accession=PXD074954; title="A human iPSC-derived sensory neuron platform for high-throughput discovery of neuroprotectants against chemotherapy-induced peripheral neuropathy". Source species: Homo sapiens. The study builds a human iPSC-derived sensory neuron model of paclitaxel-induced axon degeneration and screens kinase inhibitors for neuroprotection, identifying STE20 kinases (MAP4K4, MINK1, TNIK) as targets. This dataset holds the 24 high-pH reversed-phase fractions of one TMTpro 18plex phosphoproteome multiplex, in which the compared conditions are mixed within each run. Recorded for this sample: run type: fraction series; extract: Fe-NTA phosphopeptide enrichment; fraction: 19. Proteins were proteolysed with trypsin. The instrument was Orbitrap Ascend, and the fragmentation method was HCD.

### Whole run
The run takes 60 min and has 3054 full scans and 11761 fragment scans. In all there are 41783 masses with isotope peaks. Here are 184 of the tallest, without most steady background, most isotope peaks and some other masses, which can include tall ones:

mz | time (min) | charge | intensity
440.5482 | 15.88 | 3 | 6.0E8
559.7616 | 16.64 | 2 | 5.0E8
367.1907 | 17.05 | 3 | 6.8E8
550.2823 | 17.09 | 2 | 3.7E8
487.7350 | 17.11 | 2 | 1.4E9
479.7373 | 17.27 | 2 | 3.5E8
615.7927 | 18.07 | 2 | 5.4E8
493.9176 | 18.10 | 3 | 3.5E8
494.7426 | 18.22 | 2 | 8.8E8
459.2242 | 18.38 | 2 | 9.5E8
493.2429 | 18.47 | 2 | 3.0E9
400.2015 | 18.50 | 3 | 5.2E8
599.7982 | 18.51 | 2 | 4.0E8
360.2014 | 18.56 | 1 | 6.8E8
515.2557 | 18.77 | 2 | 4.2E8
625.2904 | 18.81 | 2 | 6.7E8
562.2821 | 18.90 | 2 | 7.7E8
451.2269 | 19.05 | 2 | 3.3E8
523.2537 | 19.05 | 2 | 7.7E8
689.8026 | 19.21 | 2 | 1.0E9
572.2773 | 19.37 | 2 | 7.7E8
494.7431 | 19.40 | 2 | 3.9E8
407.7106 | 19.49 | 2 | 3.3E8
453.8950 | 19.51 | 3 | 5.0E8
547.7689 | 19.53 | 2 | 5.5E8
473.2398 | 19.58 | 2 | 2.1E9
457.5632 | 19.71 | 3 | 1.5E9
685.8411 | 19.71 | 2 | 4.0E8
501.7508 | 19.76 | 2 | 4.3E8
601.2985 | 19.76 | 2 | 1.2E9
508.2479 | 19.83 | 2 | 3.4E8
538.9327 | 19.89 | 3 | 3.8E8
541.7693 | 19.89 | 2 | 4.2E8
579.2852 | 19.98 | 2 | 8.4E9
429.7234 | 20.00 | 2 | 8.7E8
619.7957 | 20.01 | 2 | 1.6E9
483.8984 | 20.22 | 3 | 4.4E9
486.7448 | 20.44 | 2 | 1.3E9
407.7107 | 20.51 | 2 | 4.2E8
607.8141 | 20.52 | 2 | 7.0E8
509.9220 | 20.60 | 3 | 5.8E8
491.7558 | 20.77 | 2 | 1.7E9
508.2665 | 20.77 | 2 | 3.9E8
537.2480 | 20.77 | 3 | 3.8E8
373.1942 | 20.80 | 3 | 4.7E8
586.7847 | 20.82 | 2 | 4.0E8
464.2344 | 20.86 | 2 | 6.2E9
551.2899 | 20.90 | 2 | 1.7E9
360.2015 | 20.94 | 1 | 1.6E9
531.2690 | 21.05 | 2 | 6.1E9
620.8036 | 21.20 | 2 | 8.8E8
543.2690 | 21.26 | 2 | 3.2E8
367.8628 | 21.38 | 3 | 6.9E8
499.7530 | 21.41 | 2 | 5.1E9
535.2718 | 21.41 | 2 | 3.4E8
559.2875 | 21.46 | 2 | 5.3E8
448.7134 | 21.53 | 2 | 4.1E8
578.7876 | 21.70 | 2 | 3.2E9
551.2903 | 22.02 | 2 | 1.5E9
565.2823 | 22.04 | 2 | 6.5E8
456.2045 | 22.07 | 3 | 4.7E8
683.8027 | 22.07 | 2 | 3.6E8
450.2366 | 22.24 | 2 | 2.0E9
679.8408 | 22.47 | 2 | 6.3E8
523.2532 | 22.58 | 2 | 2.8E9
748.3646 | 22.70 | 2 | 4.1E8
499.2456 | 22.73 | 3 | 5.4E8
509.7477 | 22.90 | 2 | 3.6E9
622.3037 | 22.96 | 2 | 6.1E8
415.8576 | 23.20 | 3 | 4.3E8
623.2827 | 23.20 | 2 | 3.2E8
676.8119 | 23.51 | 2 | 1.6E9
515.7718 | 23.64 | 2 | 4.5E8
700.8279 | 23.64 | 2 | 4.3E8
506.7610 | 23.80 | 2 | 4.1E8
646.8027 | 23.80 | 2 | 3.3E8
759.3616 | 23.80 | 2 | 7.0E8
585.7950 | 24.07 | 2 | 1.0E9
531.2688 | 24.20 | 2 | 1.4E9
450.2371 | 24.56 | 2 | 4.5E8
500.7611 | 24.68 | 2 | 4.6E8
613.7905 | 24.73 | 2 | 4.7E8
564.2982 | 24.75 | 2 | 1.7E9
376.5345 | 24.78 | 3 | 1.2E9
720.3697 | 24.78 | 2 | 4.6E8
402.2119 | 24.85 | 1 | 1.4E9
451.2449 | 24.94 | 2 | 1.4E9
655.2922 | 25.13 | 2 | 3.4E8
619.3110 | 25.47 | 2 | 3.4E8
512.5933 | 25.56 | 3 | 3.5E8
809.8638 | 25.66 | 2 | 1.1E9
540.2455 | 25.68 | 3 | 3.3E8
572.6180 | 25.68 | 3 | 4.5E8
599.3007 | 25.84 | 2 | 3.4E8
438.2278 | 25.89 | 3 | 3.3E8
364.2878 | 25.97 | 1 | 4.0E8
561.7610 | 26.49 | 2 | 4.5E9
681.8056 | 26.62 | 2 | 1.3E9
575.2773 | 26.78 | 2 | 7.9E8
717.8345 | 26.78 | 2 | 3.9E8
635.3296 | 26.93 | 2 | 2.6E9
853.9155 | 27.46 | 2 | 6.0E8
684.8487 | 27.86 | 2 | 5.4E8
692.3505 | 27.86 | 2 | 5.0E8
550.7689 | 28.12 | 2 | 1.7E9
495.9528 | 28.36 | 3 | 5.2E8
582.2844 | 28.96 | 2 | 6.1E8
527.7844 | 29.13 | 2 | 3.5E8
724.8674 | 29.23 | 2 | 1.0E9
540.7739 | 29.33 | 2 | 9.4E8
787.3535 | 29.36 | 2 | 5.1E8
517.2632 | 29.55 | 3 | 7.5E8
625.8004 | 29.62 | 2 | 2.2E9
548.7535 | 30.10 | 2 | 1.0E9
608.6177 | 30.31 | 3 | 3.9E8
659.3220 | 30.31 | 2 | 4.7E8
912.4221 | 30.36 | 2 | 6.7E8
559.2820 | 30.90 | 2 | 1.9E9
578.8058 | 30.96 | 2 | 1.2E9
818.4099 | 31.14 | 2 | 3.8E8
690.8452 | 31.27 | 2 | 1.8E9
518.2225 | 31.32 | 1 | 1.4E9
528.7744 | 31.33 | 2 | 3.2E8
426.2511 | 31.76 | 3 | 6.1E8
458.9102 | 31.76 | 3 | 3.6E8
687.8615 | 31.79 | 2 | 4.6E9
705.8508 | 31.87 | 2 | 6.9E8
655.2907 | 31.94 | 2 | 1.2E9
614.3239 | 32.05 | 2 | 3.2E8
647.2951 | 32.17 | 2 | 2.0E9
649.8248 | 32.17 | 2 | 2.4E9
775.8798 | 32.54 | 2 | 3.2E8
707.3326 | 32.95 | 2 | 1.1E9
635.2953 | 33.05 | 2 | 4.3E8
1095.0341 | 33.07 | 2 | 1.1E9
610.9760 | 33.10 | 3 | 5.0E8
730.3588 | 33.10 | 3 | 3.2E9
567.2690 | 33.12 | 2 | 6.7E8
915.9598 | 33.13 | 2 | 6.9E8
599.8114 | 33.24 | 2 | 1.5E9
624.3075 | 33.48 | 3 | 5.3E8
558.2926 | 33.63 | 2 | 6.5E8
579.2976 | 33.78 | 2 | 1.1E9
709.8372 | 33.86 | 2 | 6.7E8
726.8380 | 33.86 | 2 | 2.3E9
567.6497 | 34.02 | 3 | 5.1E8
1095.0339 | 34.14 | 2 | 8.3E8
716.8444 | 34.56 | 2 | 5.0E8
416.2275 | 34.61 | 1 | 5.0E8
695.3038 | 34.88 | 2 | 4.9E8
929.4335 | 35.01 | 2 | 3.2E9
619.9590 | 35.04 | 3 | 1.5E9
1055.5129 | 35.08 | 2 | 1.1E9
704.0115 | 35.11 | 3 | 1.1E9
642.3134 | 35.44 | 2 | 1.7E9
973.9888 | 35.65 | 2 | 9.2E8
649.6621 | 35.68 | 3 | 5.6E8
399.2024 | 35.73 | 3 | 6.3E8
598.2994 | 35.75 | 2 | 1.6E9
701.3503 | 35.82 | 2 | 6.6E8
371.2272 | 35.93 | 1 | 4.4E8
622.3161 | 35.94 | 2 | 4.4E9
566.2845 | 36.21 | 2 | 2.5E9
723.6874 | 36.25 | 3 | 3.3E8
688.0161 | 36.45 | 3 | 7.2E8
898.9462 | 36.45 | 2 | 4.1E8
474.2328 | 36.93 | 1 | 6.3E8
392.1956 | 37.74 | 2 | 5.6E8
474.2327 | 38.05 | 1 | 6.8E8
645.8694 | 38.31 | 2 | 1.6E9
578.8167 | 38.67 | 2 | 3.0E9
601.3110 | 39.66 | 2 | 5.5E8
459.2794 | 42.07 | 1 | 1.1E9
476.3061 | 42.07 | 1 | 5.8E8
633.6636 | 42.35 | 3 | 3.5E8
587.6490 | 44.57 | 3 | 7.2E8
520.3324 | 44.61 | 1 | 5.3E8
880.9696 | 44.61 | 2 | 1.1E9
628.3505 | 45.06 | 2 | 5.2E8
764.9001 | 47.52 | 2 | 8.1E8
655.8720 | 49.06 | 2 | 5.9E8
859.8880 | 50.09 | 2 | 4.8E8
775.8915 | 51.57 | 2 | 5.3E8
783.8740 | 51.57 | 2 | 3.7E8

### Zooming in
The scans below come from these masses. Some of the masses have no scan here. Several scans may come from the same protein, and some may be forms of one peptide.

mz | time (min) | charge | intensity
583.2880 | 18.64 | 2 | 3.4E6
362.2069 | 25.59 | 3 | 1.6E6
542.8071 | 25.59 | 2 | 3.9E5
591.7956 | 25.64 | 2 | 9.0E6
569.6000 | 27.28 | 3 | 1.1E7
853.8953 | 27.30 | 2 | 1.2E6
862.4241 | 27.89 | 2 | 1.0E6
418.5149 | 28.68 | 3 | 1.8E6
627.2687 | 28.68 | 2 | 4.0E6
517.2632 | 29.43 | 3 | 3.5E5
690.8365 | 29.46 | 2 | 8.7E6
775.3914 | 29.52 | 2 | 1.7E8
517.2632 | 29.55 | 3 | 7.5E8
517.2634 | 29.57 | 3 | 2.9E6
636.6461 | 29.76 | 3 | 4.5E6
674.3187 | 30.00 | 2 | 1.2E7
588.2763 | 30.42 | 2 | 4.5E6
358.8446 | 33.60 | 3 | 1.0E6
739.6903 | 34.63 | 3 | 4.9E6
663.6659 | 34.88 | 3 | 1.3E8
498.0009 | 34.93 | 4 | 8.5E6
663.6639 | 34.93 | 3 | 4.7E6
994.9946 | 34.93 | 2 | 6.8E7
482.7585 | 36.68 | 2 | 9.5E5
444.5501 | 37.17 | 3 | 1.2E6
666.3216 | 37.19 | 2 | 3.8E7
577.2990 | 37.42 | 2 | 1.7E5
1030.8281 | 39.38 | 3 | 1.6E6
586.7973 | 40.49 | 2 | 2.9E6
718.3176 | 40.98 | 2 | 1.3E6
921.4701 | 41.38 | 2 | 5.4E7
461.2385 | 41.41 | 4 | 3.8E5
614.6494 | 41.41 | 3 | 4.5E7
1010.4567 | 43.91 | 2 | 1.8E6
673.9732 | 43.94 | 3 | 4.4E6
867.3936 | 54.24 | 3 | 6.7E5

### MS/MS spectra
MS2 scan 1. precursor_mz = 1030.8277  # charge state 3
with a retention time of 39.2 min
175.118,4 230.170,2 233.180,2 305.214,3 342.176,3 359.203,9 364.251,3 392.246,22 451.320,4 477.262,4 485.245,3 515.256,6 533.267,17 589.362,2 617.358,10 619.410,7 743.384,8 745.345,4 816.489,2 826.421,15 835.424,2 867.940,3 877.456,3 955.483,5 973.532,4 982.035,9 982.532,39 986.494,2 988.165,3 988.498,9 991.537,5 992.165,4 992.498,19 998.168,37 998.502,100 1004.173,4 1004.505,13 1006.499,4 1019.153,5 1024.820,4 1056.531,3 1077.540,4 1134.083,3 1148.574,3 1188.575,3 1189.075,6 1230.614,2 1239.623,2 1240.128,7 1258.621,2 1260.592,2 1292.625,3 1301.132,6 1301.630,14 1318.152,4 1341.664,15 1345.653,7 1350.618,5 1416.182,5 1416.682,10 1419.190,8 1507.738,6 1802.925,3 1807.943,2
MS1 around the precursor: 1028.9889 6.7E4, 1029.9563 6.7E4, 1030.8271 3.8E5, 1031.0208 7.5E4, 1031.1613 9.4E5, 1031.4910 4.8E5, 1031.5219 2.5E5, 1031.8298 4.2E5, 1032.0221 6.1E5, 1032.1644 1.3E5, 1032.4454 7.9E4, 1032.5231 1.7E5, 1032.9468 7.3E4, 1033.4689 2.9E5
Peak assignments: y1 +R = 175.118, y3 +PS = 359.203, y5 +SS = 533.267, y7 +PD = 745.345, y9 +PL = 955.483, y10 +T = 1056.531, y13 +PST = 1341.664, b1 +[TMTpro]-S = 392.246, b4 +PGA = 617.358, b11 = 1258.621, b13++ +AR = 743.384, y3-NH3 = 342.176, y5-H2O = 515.256, y15-H3PO4 = 1507.738, y17-H3PO4++ = 867.940, y24-H3PO4++ = 1188.575, y27-H3PO4++ = 1301.132, b15-H3PO4++ = 826.421, b23-H3PO4++ = 1230.614, a1 = 364.251, a4 = 589.362, parent-H3PO4+++ = 998.168, parent-H2O+++ = 1024.820, cleaved tag = 305.214, parent-H3PO4+++ isotope = 998.502, y24-H3PO4++ isotope = 1189.075, y27-H3PO4++ isotope = 1301.630
Rank 1: [TMTpro]-SPGAPSAGEAEARPS[Phospho]PSTTPLPDSSPSR
How sure: 0.90
Protein: NHS-like protein 1 (NHSL1, Q5SYE7)

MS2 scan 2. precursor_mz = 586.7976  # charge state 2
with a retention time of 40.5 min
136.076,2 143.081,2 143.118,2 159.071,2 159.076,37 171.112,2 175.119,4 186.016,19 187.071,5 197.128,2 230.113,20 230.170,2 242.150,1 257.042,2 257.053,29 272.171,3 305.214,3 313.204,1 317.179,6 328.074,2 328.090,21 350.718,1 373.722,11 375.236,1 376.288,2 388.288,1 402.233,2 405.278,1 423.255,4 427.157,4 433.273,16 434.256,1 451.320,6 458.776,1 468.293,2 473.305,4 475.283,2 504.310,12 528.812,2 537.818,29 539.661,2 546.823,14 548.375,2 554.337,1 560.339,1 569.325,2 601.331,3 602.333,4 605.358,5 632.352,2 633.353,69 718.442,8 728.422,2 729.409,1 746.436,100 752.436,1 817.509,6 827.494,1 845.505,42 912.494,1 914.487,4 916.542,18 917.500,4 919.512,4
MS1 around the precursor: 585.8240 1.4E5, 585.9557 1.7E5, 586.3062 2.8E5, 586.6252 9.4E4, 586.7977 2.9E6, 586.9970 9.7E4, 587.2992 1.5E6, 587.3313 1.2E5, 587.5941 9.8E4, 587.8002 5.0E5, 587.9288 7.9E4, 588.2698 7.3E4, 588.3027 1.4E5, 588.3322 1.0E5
Peak assignments: y1 +S[Phospho] = 186.016, y2 +A = 257.053, y3 +A = 328.090, y4 +V = 427.157, b1 +[TMTpro]-Q = 433.273, b2 +A = 504.310, b3 +E = 633.353, b4 +L = 746.436, b5 +V = 845.505, b6 +A = 916.542, y2-H3PO4 = 159.076, y3-H3PO4 = 230.113, b4-H2O = 728.422, b4-NH3 = 729.409, b5-H2O = 827.494, a1 = 405.278, a3 = 605.358, a4 = 718.442, a5 = 817.509, int. AA = 143.081, int. VA-CO = 143.118, int. VA = 171.112, int. VAA = 242.150, cleaved tag = 305.214
Rank 1: [TMTpro]-QAELVAAS[Phospho]
How sure: 0.99
Protein: Charged multivesicular body protein 6 (CHMP6, Q96FZ7)

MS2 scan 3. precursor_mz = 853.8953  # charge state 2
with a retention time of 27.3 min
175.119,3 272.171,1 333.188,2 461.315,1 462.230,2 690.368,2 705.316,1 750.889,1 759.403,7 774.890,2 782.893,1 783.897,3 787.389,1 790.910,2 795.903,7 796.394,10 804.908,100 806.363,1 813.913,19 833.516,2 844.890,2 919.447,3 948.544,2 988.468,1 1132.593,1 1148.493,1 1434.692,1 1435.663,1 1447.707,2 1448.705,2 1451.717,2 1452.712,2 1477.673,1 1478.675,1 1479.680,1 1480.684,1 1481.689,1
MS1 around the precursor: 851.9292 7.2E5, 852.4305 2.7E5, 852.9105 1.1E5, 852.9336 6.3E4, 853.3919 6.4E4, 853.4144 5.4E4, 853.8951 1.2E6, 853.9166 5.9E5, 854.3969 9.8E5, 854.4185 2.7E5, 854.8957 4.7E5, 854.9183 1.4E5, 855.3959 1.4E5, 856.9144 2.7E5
Peak assignments: y1 +R = 175.119, y3 +SA = 333.188, y4 +E = 462.230, y7 +GGE = 705.316, y8 +T = 806.363, y9 +L = 919.447, b1 +[TMTpro]-R = 461.315, y10-H3PO4 = 988.468, y11-H3PO4 = 1148.493, b3-H3PO4 = 690.368, b11-H3PO4 = 1434.692, parent-H3PO4++ = 804.908, parent-H2O++ = 844.890
Rank 1: [TMTpro]-RC[Carbamidomethyl]S[Phospho]LTGGEESAR
How sure: 0.99
Protein: Probable G-protein coupled receptor 162 (GPR162, Q16538)

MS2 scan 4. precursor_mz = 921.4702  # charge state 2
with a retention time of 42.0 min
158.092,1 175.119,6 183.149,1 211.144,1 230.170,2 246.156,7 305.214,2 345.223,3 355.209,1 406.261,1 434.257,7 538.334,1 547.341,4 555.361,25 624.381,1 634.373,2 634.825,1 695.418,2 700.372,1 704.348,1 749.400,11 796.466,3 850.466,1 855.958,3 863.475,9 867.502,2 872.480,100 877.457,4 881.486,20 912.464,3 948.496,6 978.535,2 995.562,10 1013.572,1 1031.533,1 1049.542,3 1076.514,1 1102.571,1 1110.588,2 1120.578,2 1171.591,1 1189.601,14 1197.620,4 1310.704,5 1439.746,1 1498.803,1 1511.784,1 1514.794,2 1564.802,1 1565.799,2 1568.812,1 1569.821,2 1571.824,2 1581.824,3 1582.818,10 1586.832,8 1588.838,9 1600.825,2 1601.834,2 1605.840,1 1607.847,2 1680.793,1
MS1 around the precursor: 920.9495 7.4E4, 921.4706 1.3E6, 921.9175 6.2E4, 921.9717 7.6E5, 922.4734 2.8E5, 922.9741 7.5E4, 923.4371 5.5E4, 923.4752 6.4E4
Peak assignments: y1 +R = 175.119, y2 +A = 246.156, y3 +V = 345.223, y5 +PI = 555.361, b1 +[TMTpro]-E = 434.257, b2 +L = 547.341, b3 +S = 634.373, b4 +D = 749.400, b5 +Q = 877.457, b6 +A = 948.496, b7 +T = 1049.542, b8 +A = 1120.578, y1-NH3 = 158.092, y5-NH3 = 538.334, y6-H3PO4 = 624.381, y6-H2O = 704.348, y7-H3PO4 = 695.418, y8-H3PO4 = 796.466, y9-H3PO4 = 867.502, y10-H3PO4 = 995.562, y10-NH3 = 1076.514, y11-H3PO4 = 1110.588, y12-H3PO4 = 1197.620, y13-H3PO4 = 1310.704, b7-H2O = 1031.533, b8-H2O = 1102.571, b9-H3PO4 = 1189.601, b12-H3PO4 = 1498.803, a1 = 406.261, parent-H3PO4++ = 872.480, parent-H2O++ = 912.464, int. PI-CO = 183.149, int. PI = 211.144, cleaved tag = 305.214
Rank 1: [TMTpro]-ELSDQATAS[Phospho]PIVAR
How sure: 0.99
Protein: WD repeat-containing protein 44 (WDR44, Q5JSH3)

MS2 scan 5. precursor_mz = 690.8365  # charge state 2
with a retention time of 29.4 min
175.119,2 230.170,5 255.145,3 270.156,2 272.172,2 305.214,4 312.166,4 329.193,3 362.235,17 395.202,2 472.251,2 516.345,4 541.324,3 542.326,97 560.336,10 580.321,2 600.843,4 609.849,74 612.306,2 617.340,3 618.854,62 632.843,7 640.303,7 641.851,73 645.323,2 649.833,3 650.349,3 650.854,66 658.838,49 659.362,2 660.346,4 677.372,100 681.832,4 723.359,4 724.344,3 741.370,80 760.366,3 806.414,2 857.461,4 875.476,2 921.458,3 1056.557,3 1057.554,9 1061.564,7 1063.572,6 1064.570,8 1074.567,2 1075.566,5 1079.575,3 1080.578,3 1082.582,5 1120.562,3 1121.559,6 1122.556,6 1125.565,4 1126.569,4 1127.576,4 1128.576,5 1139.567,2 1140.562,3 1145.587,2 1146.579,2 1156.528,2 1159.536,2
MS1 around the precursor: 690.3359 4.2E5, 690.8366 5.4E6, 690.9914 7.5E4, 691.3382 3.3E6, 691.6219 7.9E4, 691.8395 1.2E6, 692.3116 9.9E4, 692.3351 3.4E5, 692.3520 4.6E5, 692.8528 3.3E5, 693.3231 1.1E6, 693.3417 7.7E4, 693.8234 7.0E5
Peak assignments: y1 +R = 175.119, y2 +P = 272.172, y3 +G = 329.193, y7 = 741.370, b1 +[TMTpro]-G = 362.235, b3 +PT[Phospho] = 640.303, y2-NH3 = 255.145, y3-NH3 = 312.166, y6-CH4SO = 580.321, y7-CH4SO = 677.372, y7-NH3 = 724.344, y9-H3PO4 = 921.458, b3-H3PO4 = 542.326, a3 = 612.306, parent-H3PO4++ = 641.851, parent-CH4SO++ = 658.838, parent-H2O++ = 681.832, cleaved tag = 305.214
Rank 1: [TMTpro]-GPT[Phospho]PPAM[Oxidation]GPR
How sure: 0.99
Protein: MAP7 domain-containing protein 1 (MAP7D1, Q3KQU3)

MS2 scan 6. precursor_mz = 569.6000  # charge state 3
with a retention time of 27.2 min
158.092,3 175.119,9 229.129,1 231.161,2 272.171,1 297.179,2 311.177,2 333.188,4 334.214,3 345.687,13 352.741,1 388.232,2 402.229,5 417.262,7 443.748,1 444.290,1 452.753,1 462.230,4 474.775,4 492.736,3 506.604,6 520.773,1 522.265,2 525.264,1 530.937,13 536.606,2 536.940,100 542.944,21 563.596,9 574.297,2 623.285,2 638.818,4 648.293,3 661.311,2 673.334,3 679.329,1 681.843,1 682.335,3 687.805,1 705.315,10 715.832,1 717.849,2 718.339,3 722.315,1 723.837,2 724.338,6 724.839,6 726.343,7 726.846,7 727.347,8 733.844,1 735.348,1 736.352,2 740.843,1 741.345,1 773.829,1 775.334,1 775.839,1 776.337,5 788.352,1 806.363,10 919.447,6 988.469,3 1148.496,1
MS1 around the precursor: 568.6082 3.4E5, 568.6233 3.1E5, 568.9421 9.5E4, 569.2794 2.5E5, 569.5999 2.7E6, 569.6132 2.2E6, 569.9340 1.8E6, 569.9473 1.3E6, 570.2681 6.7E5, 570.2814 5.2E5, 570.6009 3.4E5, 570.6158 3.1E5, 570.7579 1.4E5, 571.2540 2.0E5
The same neutral mass as scan 3, at another charge and at about the same time. Shared peaks include scan 3's y1, y3, y4, y7, y8 and y9.
Peak assignments: y1 +R = 175.119, y3 +SA = 333.188, y4 +E = 462.230, y6 +GE = 648.293, y7 +G = 705.315, y8 +T = 806.363, y9 +L = 919.447, b1++ +[TMTpro]-R = 231.161, b2++ +C[Carbamidomethyl] = 311.177, b8++ = 623.285, b9++ +E = 687.805, y1-NH3 = 158.092, y2-NH3 = 229.129, y10-H3PO4 = 988.469, y11-H3PO4 = 1148.496, b3-H3PO4++ = 345.687, b4-H3PO4++ = 402.229, b5-H3PO4++ = 452.753, b5-H2O++ = 492.736, b8-H3PO4++ = 574.297, b9-H3PO4++ = 638.818, b10-H3PO4++ = 682.335, b10-H2O++ = 722.315, b11-H3PO4++ = 717.849, parent-H3PO4+++ = 536.940, parent-H2O+++ = 563.596
Rank 1: [TMTpro]-RC[Carbamidomethyl]S[Phospho]LTGGEESAR
How sure: 0.99
Protein: Probable G-protein coupled receptor 162 (GPR162, Q16538)

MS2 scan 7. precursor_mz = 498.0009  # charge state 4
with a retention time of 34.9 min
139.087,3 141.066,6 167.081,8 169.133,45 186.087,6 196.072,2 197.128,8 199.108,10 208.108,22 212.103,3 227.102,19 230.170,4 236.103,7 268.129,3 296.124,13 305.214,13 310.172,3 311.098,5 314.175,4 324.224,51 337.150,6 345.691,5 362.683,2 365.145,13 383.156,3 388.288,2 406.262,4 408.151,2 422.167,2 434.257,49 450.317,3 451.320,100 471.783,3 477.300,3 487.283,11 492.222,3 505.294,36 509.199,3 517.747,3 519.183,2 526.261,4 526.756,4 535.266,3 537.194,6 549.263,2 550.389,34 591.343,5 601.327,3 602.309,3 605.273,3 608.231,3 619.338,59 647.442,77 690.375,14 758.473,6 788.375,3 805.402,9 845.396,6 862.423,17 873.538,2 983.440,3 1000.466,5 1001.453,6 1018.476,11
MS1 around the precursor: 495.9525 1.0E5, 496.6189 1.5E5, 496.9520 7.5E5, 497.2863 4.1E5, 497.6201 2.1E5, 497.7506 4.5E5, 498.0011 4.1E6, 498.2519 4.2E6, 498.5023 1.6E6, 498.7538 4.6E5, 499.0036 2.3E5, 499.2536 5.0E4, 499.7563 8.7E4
Peak assignments: y1 +K[TMTpro] = 451.320, y2 +V = 550.389, y3 +P = 647.442, y3++ = 324.224, y5 +PE = 873.538, b1 +[TMTpro]-E = 434.257, b2 +A = 505.294, b3 +N = 619.338, b4 +A = 690.375, b5 +N[Deamidated] = 805.402, b6 +G = 862.423, y4-H2O = 758.473, y6-H2O++ = 471.783, b2-H2O = 487.283, b3-H2O = 601.327, b3-NH3 = 602.309, b5-NH3 = 788.375, b6-NH3 = 845.396, b8-H3PO4 = 1018.476, a1 = 406.262, a2 = 477.300, a3 = 591.343, int. PV-CO = 169.133, int. AN = 186.087, int. PV = 197.128, int. PE-CO = 199.108, int. PE = 227.102, cleaved tag = 305.214
Rank 1: [TMTpro]-EANAN[Deamidated]GS[Phospho]SPEPVK[TMTpro]
How sure: 0.90
Protein: MAP7 domain-containing protein 1 (MAP7D1, Q3KQU3)

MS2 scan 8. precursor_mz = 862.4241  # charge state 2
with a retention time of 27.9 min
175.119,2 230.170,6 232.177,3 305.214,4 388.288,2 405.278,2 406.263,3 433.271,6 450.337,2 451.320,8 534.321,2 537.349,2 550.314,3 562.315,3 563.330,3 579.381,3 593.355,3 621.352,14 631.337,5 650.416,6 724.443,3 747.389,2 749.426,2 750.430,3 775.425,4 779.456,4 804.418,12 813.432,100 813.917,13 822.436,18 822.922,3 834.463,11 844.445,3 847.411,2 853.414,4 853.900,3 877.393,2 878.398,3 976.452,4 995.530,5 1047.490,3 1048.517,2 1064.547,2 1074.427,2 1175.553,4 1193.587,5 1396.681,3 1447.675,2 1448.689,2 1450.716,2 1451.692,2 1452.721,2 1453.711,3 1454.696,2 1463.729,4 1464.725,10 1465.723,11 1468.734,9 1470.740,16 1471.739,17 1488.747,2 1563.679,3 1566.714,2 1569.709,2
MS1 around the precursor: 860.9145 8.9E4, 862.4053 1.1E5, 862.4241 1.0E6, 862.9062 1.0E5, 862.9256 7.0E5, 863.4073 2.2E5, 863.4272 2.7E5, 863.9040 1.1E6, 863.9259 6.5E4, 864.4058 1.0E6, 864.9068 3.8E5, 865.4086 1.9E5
Peak assignments: y1 +K[TMTpro] = 451.320, y2 +Q = 579.381, y3 +A = 650.416, y4 +E = 779.456, y6 +SE = 995.530, b1 +[TMTpro]-Q = 433.271, b2 +E = 562.315, b6 = 1074.427, y7-H3PO4 = 1064.547, y8-H3PO4 = 1193.587, b3-H3PO4 = 631.337, b5-H3PO4 = 847.411, b6-H3PO4 = 976.452, b7-H3PO4 = 1047.490, b8-H3PO4 = 1175.553, a1 = 405.278, a2 = 534.321, parent-H3PO4++ = 813.432, parent-H2O++ = 853.414, parent-NH3++ = 853.900, cleaved tag = 305.214
Rank 1: [TMTpro]-QES[Phospho]SEEAQK[TMTpro]
How sure: 0.98
Protein: Myb/SANT-like DNA-binding domain-containing protein 2 (MSANTD2, Q6P1R3)

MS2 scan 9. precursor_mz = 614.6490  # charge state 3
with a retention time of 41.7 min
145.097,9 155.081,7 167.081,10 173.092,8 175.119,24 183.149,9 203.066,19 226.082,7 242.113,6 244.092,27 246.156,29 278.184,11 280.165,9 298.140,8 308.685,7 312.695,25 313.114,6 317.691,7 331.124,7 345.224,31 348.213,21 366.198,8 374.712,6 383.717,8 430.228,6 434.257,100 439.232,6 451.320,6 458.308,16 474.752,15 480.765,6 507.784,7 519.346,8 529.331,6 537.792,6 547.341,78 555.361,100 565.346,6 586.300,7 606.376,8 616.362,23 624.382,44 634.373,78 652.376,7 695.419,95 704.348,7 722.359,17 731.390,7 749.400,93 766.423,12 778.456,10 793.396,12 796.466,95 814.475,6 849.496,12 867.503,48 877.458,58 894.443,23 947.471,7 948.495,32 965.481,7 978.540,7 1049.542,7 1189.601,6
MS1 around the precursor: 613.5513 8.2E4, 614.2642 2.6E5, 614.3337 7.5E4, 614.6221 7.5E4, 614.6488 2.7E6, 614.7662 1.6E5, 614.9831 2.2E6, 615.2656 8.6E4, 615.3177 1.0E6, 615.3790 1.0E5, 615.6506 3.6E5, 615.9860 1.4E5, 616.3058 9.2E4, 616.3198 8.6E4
The same neutral mass as scan 4, in a different charge state and at about the same time. Recurring here: that scan's b4, b5, b6, b7, y1, y2, y3 and y5.
Peak assignments: y1 +R = 175.119, y2 +A = 246.156, y3 +V = 345.224, y4 +I = 458.308, y5 +P = 555.361, y5++ = 278.184, y6 +S[Phospho] = 722.359, y7 +A = 793.396, y8 +T = 894.443, y9 +A = 965.481, b1 +[TMTpro]-E = 434.257, b2 +L = 547.341, b3 +S = 634.373, b4 +D = 749.400, b5 +Q = 877.458, b6 +A = 948.495, b7 +T = 1049.542, y6-H3PO4 = 624.382, y6-H2O = 704.348, y6-H3PO4++ = 312.695, y7-H3PO4 = 695.419, y7-H3PO4++ = 348.213, y8-H3PO4 = 796.466, y9-H3PO4 = 867.503, y9-H2O = 947.471, b2-H2O = 529.331, b3-H2O = 616.362, b4-H2O = 731.390, b9-H3PO4 = 1189.601, a2 = 519.346, a3 = 606.376, int. AT-CO = 145.097, int. AT-H2O = 155.081, int. AT = 173.092, int. SD = 203.066, int. DQ = 244.092, int. SDQ-H2O = 313.114, int. SDQ = 331.124
Rank 1: [TMTpro]-ELSDQATAS[Phospho]PIVAR
How sure: 0.99
Protein: WD repeat-containing protein 44 (WDR44, Q5JSH3)

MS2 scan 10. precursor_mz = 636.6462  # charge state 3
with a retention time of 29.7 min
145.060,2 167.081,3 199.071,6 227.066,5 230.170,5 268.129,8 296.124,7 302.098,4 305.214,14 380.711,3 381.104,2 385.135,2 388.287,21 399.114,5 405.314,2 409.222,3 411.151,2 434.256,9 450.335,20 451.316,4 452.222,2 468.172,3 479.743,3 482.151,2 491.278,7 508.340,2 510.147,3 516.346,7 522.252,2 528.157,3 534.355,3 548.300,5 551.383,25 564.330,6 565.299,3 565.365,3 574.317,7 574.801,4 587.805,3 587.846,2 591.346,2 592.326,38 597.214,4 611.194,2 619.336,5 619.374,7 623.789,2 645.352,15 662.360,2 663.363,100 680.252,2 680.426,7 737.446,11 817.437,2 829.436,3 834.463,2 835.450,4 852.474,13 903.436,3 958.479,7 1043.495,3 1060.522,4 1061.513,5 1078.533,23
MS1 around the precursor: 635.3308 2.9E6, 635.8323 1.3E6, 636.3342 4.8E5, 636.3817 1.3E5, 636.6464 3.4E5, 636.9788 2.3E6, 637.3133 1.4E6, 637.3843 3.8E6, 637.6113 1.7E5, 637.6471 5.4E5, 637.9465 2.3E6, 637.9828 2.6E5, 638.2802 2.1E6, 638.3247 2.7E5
Peak assignments: y1 +K[TMTpro] = 451.316, y5 = 852.474, b1 +[TMTpro]-E = 434.256, b2 +G = 491.278, b3 +T = 592.326, b4 +A = 663.363, y2-H2O = 534.355, y5-H2O = 834.463, y5-NH3 = 835.450, b3-H2O = 574.317, b4-H2O = 645.352, b6-H3PO4 = 829.436, b7-H3PO4 = 958.479, a3 = 564.330, cleaved tag = 305.214
Rank 1: [TMTpro]-EGTAPS[Phospho]ENGETK[TMTpro]
How sure: 0.95
Protein: High mobility group nucleosome-binding domain-containing protein 3 (HMGN3, Q15651)

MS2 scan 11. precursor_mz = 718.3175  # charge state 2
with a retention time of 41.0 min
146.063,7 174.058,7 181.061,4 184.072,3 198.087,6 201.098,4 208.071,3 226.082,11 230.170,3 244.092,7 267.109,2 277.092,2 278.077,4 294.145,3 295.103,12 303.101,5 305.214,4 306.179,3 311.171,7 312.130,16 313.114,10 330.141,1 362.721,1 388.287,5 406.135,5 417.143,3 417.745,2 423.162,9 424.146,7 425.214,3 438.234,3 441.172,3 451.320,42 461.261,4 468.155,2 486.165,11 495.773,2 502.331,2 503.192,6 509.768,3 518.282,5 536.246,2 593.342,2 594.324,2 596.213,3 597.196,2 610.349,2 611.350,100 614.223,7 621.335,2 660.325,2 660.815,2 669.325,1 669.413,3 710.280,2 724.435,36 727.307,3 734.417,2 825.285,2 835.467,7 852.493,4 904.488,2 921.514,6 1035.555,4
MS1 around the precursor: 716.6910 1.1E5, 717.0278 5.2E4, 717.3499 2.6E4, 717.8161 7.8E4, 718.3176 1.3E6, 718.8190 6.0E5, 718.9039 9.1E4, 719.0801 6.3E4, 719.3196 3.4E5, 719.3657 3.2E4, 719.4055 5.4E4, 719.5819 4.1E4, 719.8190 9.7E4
Peak assignments: y1 +K[TMTpro] = 451.320, y2 +C[Carbamidomethyl] = 611.350, y3 +L = 724.435, y4 +Q = 852.493, b1 +[Acetyl]-M = 174.058, b2 +E = 303.101, b3 +N = 417.143, b6 +S[Phospho]QL = 825.285, y2-H2O = 593.342, y2-NH3 = 594.324, y4-NH3 = 835.467, y5-H3PO4 = 921.514, y5-H3PO4++ = 461.261, y6-H3PO4 = 1035.555, y6-H3PO4++ = 518.282, b4-H3PO4 = 486.165, b5-H3PO4 = 614.223, b6-H3PO4 = 727.307, a1 = 146.063, parent-H3PO4++ = 669.325, int. EN-H2O = 226.082, int. EN = 244.092, cleaved tag = 305.214
Rank 1: [Acetyl]-MENS[Phospho]QLC[Carbamidomethyl]K[TMTpro]
How sure: 0.99
Protein: Heterogeneous nuclear ribonucleoprotein A0 (HNRNPA0, Q13151)

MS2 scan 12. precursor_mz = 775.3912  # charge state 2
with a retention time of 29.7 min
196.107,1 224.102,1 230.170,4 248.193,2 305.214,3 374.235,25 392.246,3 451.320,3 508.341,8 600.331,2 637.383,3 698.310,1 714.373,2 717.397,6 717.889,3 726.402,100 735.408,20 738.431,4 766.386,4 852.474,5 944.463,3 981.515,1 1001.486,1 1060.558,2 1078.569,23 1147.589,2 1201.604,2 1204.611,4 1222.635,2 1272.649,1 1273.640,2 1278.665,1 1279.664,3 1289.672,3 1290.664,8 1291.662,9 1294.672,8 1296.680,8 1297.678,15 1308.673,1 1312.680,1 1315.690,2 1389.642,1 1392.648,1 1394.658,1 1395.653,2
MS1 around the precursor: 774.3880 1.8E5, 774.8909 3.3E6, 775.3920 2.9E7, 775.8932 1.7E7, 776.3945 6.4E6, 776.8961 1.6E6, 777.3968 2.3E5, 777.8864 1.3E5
Peak assignments: y1 +K[TMTpro] = 451.320, y2 +G = 508.341, y3 +E = 637.383, y4 +T = 738.431, y5 +N = 852.474, y6 +E = 981.515, y7 +P = 1078.569, b3 +[TMTpro]-S[Phospho]PE = 698.310, y7-H2O = 1060.558, b3-H3PO4 = 600.331, b4-H3PO4 = 714.373, b6-H3PO4 = 944.463, b7-H3PO4 = 1001.486, parent-H3PO4++ = 726.402, parent-H2O++ = 766.386, cleaved tag = 305.214
Rank 1: [TMTpro]-S[Phospho]PENTEGK[TMTpro]
How sure: 0.99
Protein: High mobility group nucleosome-binding domain-containing protein 3 (HMGN3, Q15651)

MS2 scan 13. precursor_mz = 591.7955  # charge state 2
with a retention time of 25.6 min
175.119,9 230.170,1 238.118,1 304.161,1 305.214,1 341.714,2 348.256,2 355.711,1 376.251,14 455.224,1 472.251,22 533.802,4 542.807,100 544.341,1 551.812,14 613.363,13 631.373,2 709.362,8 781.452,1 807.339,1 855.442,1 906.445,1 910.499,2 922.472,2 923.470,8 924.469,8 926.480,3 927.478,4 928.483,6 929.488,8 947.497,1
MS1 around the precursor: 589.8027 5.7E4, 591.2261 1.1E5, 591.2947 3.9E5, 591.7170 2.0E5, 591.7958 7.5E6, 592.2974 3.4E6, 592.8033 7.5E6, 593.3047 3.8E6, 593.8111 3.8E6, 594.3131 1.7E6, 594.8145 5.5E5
Peak assignments: y1 +R = 175.119, y2 +E = 304.161, y4 +PA = 472.251, y7 +PAS[Phospho] = 807.339, b1 +[TMTpro]-A = 376.251, b3 +PA = 544.341, y4-NH3 = 455.224, y7-H3PO4 = 709.362, b4-H3PO4 = 613.363, b6-H3PO4 = 781.452, b7-H3PO4 = 910.499, a1 = 348.256, parent-H3PO4++ = 542.807, cleaved tag = 305.214
Rank 1: [TMTpro]-APAS[Phospho]PAER
How sure: 0.99
Protein: Rho GTPase-activating protein 33 (ARHGAP33, O14559)

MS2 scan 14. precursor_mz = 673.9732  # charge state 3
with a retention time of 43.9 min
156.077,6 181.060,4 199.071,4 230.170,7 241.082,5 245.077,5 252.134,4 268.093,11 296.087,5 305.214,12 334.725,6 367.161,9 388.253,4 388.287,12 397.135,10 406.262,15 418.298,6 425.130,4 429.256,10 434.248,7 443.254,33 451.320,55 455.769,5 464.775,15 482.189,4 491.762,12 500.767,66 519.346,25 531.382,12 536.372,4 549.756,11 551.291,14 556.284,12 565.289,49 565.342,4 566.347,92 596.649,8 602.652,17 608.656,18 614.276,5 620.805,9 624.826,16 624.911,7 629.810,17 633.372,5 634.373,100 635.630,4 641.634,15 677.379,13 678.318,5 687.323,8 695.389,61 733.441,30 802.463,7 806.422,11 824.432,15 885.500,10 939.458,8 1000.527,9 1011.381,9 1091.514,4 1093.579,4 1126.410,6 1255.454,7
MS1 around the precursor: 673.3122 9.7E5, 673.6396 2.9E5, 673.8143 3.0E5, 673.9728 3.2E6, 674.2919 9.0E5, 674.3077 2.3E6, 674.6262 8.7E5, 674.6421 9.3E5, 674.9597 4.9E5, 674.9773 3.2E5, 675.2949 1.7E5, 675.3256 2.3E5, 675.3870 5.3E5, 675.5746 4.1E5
Peak assignments: y1 +K[TMTpro] = 451.320, y2 +D = 566.347, y3 +E = 695.389, y4 +E = 824.432, y5 +D = 939.458, b1 +[TMTpro]-T = 406.262, b2 +L = 519.346, b3 +D = 634.373, b4 +V = 733.441, y3-H2O = 677.379, y4-H2O = 806.422, b5-H3PO4 = 802.463, int. DE = 245.077, cleaved tag = 305.214
Rank 1: [TMTpro]-TLDVS[Phospho]T[Phospho]DEEDK[TMTpro]
How sure: 0.99
Protein: Intron Large complex component GCFC2 (GCFC2, P16383)

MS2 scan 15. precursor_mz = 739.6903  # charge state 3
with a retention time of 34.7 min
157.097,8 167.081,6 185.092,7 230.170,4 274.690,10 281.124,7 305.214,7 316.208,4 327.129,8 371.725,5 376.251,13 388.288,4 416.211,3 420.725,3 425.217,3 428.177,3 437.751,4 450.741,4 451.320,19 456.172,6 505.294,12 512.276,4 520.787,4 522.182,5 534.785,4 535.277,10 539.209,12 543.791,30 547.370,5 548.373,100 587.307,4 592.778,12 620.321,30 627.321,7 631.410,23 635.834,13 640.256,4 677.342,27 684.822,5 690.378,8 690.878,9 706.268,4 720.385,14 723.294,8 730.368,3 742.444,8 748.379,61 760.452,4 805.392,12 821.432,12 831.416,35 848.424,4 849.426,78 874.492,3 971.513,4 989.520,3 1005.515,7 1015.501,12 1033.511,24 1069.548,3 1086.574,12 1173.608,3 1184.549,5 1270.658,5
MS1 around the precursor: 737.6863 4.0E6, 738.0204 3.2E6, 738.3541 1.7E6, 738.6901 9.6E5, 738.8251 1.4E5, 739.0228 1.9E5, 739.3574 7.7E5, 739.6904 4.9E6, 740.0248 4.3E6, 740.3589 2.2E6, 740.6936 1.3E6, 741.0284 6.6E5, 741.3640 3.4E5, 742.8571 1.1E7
Peak assignments: y13++ = 684.822, b5 = 620.321, b6 +G = 677.342, b9 +GGG = 848.424, cleaved tag = 305.214, b9 isotope = 849.426
Rank 1: [TMTpro]-GGGSGGGGGSSSSSSSSQQQLR via the M+1 peak
How sure: 0.30
Protein: Zinc finger C3H1 domain-containing protein (ZFC3H1, O60293), if the peptide is right

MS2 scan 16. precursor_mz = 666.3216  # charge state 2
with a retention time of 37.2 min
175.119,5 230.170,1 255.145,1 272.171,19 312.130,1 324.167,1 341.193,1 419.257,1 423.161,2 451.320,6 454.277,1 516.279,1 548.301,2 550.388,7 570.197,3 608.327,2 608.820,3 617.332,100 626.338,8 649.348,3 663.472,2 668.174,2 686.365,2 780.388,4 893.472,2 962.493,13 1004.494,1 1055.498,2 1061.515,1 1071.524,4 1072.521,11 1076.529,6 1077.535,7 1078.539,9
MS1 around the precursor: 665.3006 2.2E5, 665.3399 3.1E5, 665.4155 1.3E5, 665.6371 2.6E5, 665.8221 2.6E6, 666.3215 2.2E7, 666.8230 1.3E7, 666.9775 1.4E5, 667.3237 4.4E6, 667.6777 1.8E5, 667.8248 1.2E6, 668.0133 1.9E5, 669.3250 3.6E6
Peak assignments: y1 +R = 175.119, y2 +P = 272.171, b1 +[TMTpro]-N = 419.257, b2 +E = 548.301, b3 +T = 649.348, b4 +M = 780.388, b5 +L = 893.472, y2-NH3 = 255.145, y3-H3PO4 = 341.193, y4-H3PO4 = 454.277, y6-H3PO4 = 686.365, b6-H3PO4 = 962.493, parent-H3PO4++ = 617.332
Rank 1: [TMTpro]-NETMLS[Phospho]PR
How sure: 0.99
Protein: Retinoblastoma-like protein 2 (RBL2, Q08999)

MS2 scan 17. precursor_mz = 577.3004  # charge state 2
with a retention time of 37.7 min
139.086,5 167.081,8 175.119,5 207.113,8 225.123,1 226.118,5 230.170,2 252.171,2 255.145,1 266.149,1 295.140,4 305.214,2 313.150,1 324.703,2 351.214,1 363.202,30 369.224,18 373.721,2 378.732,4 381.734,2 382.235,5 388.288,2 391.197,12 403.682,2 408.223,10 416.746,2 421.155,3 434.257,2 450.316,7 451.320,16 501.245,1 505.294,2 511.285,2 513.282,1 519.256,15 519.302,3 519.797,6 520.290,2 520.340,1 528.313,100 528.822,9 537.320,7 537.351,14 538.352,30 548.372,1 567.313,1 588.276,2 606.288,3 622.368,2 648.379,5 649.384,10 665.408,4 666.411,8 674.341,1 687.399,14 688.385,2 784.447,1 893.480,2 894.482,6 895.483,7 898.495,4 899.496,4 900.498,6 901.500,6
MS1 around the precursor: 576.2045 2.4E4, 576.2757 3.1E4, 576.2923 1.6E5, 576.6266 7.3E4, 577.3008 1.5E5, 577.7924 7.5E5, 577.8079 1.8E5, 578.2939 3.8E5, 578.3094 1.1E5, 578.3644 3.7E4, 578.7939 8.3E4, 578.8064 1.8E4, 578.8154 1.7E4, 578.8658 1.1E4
Peak assignments: y1 +R = 175.119, y3 +PP = 369.224, b1 +[TMTpro]-E = 434.257, b2 +A = 505.294, y2-NH3 = 255.145, y3-H2O = 351.214, y6-H3PO4 = 622.368, b4-H3PO4 = 687.399, b5-H3PO4 = 784.447, parent-H3PO4++ = 528.313, cleaved tag = 305.214
Rank 1: [TMTpro]-EALS[Phospho]PPR
How sure: 0.95
Protein: Methyl-CpG-binding domain protein 4 (MBD4, O95243)

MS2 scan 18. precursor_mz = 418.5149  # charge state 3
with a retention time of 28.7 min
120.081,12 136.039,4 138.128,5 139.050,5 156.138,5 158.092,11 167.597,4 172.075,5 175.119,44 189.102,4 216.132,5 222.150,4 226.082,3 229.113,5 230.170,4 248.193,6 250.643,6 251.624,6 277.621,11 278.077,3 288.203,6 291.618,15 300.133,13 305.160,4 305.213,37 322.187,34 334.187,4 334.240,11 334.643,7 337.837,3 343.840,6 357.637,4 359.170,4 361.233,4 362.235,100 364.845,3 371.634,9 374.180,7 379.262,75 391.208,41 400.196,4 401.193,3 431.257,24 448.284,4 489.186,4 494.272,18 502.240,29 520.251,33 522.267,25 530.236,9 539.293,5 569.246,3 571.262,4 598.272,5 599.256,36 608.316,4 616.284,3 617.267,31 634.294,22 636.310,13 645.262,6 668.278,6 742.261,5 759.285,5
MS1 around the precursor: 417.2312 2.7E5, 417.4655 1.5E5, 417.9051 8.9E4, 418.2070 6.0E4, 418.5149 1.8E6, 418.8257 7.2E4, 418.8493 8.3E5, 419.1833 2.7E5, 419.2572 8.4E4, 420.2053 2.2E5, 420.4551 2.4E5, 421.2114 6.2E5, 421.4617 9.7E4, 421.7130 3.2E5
Peak assignments: y1 +R = 175.119, y2 +F = 322.187, y3 +S[Phospho] = 489.186, b1 +[TMTpro]-G = 362.235, b2 +C[Carbamidomethyl] = 522.267, b3 +N = 636.310, y1-NH3 = 158.092, y2-NH3 = 305.160, y3-H3PO4 = 391.208, y4-H3PO4 = 520.251, y5-H3PO4 = 634.294, y5-H2O++ = 357.637, a1 = 334.240, a2 = 494.272, a3 = 608.316, F immonium = 120.081, cleaved tag = 305.213
Rank 1: [TMTpro]-GC[Carbamidomethyl]NES[Phospho]FR
How sure: 0.99
Protein: Partitioning defective 3 homolog (PARD3, Q8TEW0) (or a close relative)

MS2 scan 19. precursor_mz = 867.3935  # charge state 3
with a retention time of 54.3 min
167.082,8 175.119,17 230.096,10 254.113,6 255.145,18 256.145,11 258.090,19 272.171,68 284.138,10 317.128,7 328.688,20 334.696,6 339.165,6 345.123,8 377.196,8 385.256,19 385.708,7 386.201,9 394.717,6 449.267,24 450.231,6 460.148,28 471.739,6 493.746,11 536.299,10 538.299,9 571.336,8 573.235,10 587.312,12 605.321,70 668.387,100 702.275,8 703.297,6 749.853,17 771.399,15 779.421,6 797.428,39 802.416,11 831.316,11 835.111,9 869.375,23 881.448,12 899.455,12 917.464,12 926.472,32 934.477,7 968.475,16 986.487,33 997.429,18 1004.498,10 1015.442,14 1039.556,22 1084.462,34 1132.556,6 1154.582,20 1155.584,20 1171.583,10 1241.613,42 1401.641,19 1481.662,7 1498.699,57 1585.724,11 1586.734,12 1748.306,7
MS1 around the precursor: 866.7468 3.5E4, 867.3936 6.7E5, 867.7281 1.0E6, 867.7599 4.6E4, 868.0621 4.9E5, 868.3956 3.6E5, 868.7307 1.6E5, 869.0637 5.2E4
Peak assignments: y1 +R = 175.119, y2 +P = 272.171, y3 +L = 385.256, y4 +W = 571.336, y5 +P = 668.387, y5++ = 334.696, y6 +E = 797.428, y7 +E = 926.472, y8 +L = 1039.556, y9 +D = 1154.582, y10 +S = 1241.613, y11 +C[Carbamidomethyl] = 1401.641, y12 +P = 1498.699, y12++ = 749.853, y13 +S = 1585.724, b2 +[TMTpro]-SG = 449.267, b3 +S = 536.299, b4 +S[Phospho] = 703.297, b7 +PSQ = 1015.442, y2-NH3 = 255.145, y6-H2O = 779.421, y12-NH3 = 1481.662, b4-H3PO4 = 605.321, b6-H2O = 869.375, b7-H3PO4 = 917.464, b7-H2O = 997.429, b8-H3PO4 = 1004.498, b8-H2O = 1084.462, int. PC[Carbamidomethyl]-CO = 230.096, int. PW-CO = 256.145, int. PC[Carbamidomethyl] = 258.090, int. PW = 284.138, int. SPC[Carbamidomethyl] = 345.123, int. PC[Carbamidomethyl]SD = 460.148, int. PC[Carbamidomethyl]SDL = 573.235, int. PC[Carbamidomethyl]SDLE = 702.275, y9 isotope = 1155.584, y13 isotope = 1586.734
Rank 1: [TMTpro]-SGSS[Phospho]PSQSPC[Carbamidomethyl]SDLEEPWLPR
How sure: 0.98
Protein: NHS-like protein 1 (NHSL1, Q5SYE7)

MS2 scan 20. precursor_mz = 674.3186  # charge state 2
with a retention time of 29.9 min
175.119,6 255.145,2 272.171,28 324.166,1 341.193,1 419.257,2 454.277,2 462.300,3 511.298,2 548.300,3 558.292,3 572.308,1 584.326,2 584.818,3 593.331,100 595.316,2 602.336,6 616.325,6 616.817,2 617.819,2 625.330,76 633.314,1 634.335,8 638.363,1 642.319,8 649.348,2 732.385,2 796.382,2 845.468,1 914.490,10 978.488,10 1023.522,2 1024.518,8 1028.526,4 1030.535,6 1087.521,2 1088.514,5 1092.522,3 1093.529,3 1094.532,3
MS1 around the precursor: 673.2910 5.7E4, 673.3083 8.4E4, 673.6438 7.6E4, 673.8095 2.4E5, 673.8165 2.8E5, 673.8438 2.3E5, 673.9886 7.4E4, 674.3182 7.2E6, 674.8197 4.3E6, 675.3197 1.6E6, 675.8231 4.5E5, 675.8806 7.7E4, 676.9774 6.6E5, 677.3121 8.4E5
Relative to scan 16, the neutral mass is about 15.99 Da heavier. Shared peaks include scan 16's b1, b2, b3, y1 and y2. Moved by the same mass: scan 16's b4 to 796.382.
Peak assignments: y1 +R = 175.119, y2 +P = 272.171, b1 +[TMTpro]-N = 419.257, b2 +E = 548.300, b3 +T = 649.348, b4 +M[Oxidation] = 796.382, y2-NH3 = 255.145, y3-H3PO4 = 341.193, y4-H3PO4 = 454.277, b4-CH4SO = 732.385, b5-CH4SO = 845.468, b6-H3PO4 = 978.488, parent-H3PO4++ = 625.330, parent-CH4SO++ = 642.319
Rank 1: [TMTpro]-NETM[Oxidation]LS[Phospho]PR
How sure: 0.99
Protein: Retinoblastoma-like protein 2 (RBL2, Q08999)

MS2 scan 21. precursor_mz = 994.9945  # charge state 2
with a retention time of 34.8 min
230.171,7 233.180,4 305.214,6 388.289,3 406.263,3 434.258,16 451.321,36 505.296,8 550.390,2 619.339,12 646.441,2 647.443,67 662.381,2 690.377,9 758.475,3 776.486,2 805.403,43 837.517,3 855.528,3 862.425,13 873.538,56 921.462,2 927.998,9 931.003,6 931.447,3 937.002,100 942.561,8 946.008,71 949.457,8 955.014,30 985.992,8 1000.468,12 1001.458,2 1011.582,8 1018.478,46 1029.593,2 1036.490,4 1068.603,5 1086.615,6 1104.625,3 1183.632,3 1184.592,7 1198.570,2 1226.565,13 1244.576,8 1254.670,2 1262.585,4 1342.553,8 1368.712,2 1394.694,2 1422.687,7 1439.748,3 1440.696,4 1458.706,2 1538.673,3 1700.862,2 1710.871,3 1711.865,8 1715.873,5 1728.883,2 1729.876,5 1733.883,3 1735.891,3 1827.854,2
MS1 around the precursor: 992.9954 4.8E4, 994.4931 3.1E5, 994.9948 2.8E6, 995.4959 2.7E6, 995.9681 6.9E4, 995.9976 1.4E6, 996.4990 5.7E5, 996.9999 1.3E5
The same neutral mass as scan 7, in a different charge state and at about the same time. Shared peaks include scan 7's b3, b4, b5, b6, y1, y2, y3 and y5.
Peak assignments: y1 +K[TMTpro] = 451.321, y2 +V = 550.390, y3 +P = 647.443, y4 +E = 776.486, y5 +P = 873.538, y8 +GS[Phospho]S = 1184.592, b1 +[TMTpro]-E = 434.258, b2 +A = 505.296, b3 +N = 619.339, b4 +A = 690.377, b5 +N[Deamidated] = 805.403, b6 +G = 862.425, b10 = 1342.553, b12 +PV = 1538.673, y4-H2O = 758.475, y5-H2O = 855.528, y6-H2O = 942.561, y7-H3PO4 = 1029.593, y8-H3PO4 = 1086.615, b7-H3PO4 = 931.447, b8-H3PO4 = 1018.478, b10-H3PO4 = 1244.576, b12-H3PO4 = 1440.696, a1 = 406.263, a4 = 662.381, parent-H3PO4++ = 946.008, parent-H2O++ = 985.992, cleaved tag = 305.214
Rank 1: [TMTpro]-EANAN[Deamidated]GS[Phospho]SPEPVK[TMTpro]
How sure: 0.90
Protein: MAP7 domain-containing protein 1 (MAP7D1, Q3KQU3)

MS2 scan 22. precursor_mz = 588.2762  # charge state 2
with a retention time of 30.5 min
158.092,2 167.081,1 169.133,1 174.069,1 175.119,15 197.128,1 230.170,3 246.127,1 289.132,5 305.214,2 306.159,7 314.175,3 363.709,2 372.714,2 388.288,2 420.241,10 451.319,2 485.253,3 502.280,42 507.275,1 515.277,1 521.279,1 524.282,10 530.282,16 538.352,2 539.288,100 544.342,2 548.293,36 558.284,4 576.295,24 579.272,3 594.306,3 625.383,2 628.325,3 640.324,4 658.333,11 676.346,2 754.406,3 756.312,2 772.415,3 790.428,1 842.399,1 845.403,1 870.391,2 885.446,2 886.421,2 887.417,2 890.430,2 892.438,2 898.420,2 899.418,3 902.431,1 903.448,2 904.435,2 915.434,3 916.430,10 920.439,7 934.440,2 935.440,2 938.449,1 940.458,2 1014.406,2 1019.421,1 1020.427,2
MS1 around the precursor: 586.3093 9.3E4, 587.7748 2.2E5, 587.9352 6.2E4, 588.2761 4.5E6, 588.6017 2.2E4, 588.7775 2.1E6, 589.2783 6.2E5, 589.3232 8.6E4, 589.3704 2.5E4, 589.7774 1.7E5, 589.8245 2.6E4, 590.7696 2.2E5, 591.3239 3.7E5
Peak assignments: y1 +R = 175.119, y2 +M = 306.159, y4 +PV = 502.280, y6 +SS[Phospho] = 756.312, b1 +[TMTpro]-D = 420.241, b2 +S = 507.275, b5 +S[Phospho]PV = 870.391, y1-NH3 = 158.092, y2-NH3 = 289.132, y4-NH3 = 485.253, y6-H3PO4 = 658.333, b3-H3PO4 = 576.295, b5-H3PO4 = 772.415, b6-H3PO4 = 903.448, a5 = 842.399, parent-H3PO4++ = 539.288, parent-H2O++ = 579.272, int. PV-CO = 169.133, int. PV = 197.128, cleaved tag = 305.214
Rank 1: [TMTpro]-DSS[Phospho]PVMR
How sure: 0.99
Protein: Retinoblastoma-like protein 2 (RBL2, Q08999)

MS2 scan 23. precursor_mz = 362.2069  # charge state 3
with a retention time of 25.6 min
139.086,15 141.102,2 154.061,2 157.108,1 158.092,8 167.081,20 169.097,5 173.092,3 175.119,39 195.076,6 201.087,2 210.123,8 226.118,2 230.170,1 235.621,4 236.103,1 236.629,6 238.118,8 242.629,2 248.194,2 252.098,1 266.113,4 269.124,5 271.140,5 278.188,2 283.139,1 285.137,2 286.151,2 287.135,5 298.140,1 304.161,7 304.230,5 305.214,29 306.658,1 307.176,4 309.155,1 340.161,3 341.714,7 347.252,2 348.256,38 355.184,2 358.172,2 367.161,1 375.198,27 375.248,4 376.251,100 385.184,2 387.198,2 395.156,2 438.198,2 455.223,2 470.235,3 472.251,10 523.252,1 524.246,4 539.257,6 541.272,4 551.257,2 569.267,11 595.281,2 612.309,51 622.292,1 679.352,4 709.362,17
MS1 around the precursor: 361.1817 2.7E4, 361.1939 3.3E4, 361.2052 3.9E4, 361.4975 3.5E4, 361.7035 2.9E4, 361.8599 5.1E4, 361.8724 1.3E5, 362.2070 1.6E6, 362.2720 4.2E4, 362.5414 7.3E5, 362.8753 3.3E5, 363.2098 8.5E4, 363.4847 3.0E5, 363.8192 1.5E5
Relative to scan 13, the neutral mass is about 97.98 Da lighter. Recurring here: scan 13's b1, y1, y2 and y4. Shifted by that mass: scan 13's y7 to 709.362.
Peak assignments: y1 +R = 175.119, y2 +E = 304.161, y3 +A = 375.198, y4 +P = 472.251, y4++ = 236.629, y5 +S[Dehydrated] = 541.272, y5++ = 271.140, y6 +A = 612.309, y6++ = 306.658, y7 +P = 709.362, y7++ = 355.184, b1 +[TMTpro]-A = 376.251, y1-H2O = 157.108, y1-NH3 = 158.092, y2-H2O = 286.151, y2-NH3 = 287.135, y3-NH3 = 358.172, y4-NH3 = 455.223, y5-NH3 = 524.246, y6-NH3 = 595.281, a1 = 348.256, int. S[Dehydrated]P-CO = 139.086, int. PA-CO = 141.102, int. S[Dehydrated]P = 167.081, int. PA = 169.097, int. AE-CO = 173.092, int. AE = 201.087, int. PAS[Dehydrated] = 238.118, int. PAE = 298.140, int. AS[Dehydrated]PA = 309.155, int. S[Dehydrated]PAE = 367.161, cleaved tag = 305.214
Rank 1: [TMTpro]-APAS[Dehydrated]PAER
How sure: 0.90
Protein: Rho GTPase-activating protein 33 (ARHGAP33, O14559)

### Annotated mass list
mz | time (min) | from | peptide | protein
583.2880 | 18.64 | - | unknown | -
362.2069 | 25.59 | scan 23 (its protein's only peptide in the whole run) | [TMTpro]-APAS[Dehydrated]PAER | ARHGAP33 (rests on one peptide)
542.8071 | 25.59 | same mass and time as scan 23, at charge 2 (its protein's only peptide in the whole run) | [TMTpro]-APAS[Dehydrated]PAER | ARHGAP33 (rests on one peptide)
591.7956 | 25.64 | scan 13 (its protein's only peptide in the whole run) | [TMTpro]-APAS[Phospho]PAER | ARHGAP33 (rests on one peptide)
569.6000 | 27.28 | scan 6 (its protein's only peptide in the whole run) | [TMTpro]-RC[Carbamidomethyl]S[Phospho]LTGGEESAR | GPR162 (rests on one peptide)
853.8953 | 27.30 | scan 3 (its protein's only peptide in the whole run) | [TMTpro]-RC[Carbamidomethyl]S[Phospho]LTGGEESAR | GPR162 (rests on one peptide)
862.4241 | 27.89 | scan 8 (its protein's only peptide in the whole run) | [TMTpro]-QES[Phospho]SEEAQK[TMTpro] | MSANTD2 (rests on one peptide)
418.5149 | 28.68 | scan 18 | [TMTpro]-GC[Carbamidomethyl]NES[Phospho]FR | PARD3 (or a close relative)
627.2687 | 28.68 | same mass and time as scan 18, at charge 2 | [TMTpro]-GC[Carbamidomethyl]NES[Phospho]FR | PARD3 (or a close relative)
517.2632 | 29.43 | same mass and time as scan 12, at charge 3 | [TMTpro]-S[Phospho]PENTEGK[TMTpro] | HMGN3
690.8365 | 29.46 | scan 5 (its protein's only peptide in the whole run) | [TMTpro]-GPT[Phospho]PPAM[Oxidation]GPR | MAP7D1 (rests on one peptide)
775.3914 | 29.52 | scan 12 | [TMTpro]-S[Phospho]PENTEGK[TMTpro] | HMGN3
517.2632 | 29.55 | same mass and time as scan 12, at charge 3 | [TMTpro]-S[Phospho]PENTEGK[TMTpro] | HMGN3
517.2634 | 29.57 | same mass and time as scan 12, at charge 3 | [TMTpro]-S[Phospho]PENTEGK[TMTpro] | HMGN3
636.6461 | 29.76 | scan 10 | [TMTpro]-EGTAPS[Phospho]ENGETK[TMTpro] | HMGN3
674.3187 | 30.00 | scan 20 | [TMTpro]-NETM[Oxidation]LS[Phospho]PR | RBL2
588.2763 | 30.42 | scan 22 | [TMTpro]-DSS[Phospho]PVMR | RBL2
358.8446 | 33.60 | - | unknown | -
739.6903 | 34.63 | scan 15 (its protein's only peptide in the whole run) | [TMTpro]-GGGSGGGGGSSSSSSSSQQQLR via the M+1 peak (only a guess) | ZFC3H1, if the peptide is right (rests on one peptide)
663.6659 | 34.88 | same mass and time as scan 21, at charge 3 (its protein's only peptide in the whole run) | [TMTpro]-EANAN[Deamidated]GS[Phospho]SPEPVK[TMTpro] | MAP7D1 (rests on one peptide)
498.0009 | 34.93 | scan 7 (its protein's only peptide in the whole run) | [TMTpro]-EANAN[Deamidated]GS[Phospho]SPEPVK[TMTpro] | MAP7D1 (rests on one peptide)
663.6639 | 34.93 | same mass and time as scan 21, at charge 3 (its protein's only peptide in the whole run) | [TMTpro]-EANAN[Deamidated]GS[Phospho]SPEPVK[TMTpro] | MAP7D1 (rests on one peptide)
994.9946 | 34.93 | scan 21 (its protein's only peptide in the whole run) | [TMTpro]-EANAN[Deamidated]GS[Phospho]SPEPVK[TMTpro] | MAP7D1 (rests on one peptide)
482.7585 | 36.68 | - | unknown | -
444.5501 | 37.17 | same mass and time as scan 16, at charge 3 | [TMTpro]-NETMLS[Phospho]PR | RBL2
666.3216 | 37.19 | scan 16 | [TMTpro]-NETMLS[Phospho]PR | RBL2
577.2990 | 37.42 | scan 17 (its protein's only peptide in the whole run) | [TMTpro]-EALS[Phospho]PPR | MBD4 (rests on one peptide)
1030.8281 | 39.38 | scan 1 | [TMTpro]-SPGAPSAGEAEARPS[Phospho]PSTTPLPDSSPSR | NHSL1
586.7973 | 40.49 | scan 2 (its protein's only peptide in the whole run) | [TMTpro]-QAELVAAS[Phospho] | CHMP6 (rests on one peptide)
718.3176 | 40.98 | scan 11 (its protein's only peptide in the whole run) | [Acetyl]-MENS[Phospho]QLC[Carbamidomethyl]K[TMTpro] | HNRNPA0 (rests on one peptide)
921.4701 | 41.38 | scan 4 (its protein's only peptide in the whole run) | [TMTpro]-ELSDQATAS[Phospho]PIVAR | WDR44 (rests on one peptide)
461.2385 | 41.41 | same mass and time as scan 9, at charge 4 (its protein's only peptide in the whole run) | [TMTpro]-ELSDQATAS[Phospho]PIVAR | WDR44 (rests on one peptide)
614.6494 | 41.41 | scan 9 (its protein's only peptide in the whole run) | [TMTpro]-ELSDQATAS[Phospho]PIVAR | WDR44 (rests on one peptide)
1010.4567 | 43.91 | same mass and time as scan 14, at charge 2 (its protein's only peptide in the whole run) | [TMTpro]-TLDVS[Phospho]T[Phospho]DEEDK[TMTpro] | GCFC2 (rests on one peptide)
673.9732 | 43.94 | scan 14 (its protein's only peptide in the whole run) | [TMTpro]-TLDVS[Phospho]T[Phospho]DEEDK[TMTpro] | GCFC2 (rests on one peptide)
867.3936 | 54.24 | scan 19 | [TMTpro]-SGSS[Phospho]PSQSPC[Carbamidomethyl]SDLEEPWLPR | NHSL1

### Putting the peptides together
- Scans 1 and 19: 2 peptides of NHS-like protein 1 (NHSL1, Q5SYE7). These scans cover residues 720-739 and 1167-1194 of its 1610 residues.
- Scans 5, 7 and 21: 2 peptides of MAP7 domain-containing protein 1 (MAP7D1, Q3KQU3). These scans cover residues 95-104 and 735-747 of its 841 residues.
- Scans 10 and 12: 2 peptides of High mobility group nucleosome-binding domain-containing protein 3 (HMGN3, Q15651). These scans cover residues 6-13 and 73-84 of its 99 residues.
- Scans 16, 20 and 22: 2 peptides of Retinoblastoma-like protein 2 (RBL2, Q08999). These scans cover residues 964-970 and 1063-1070 of its 1139 residues.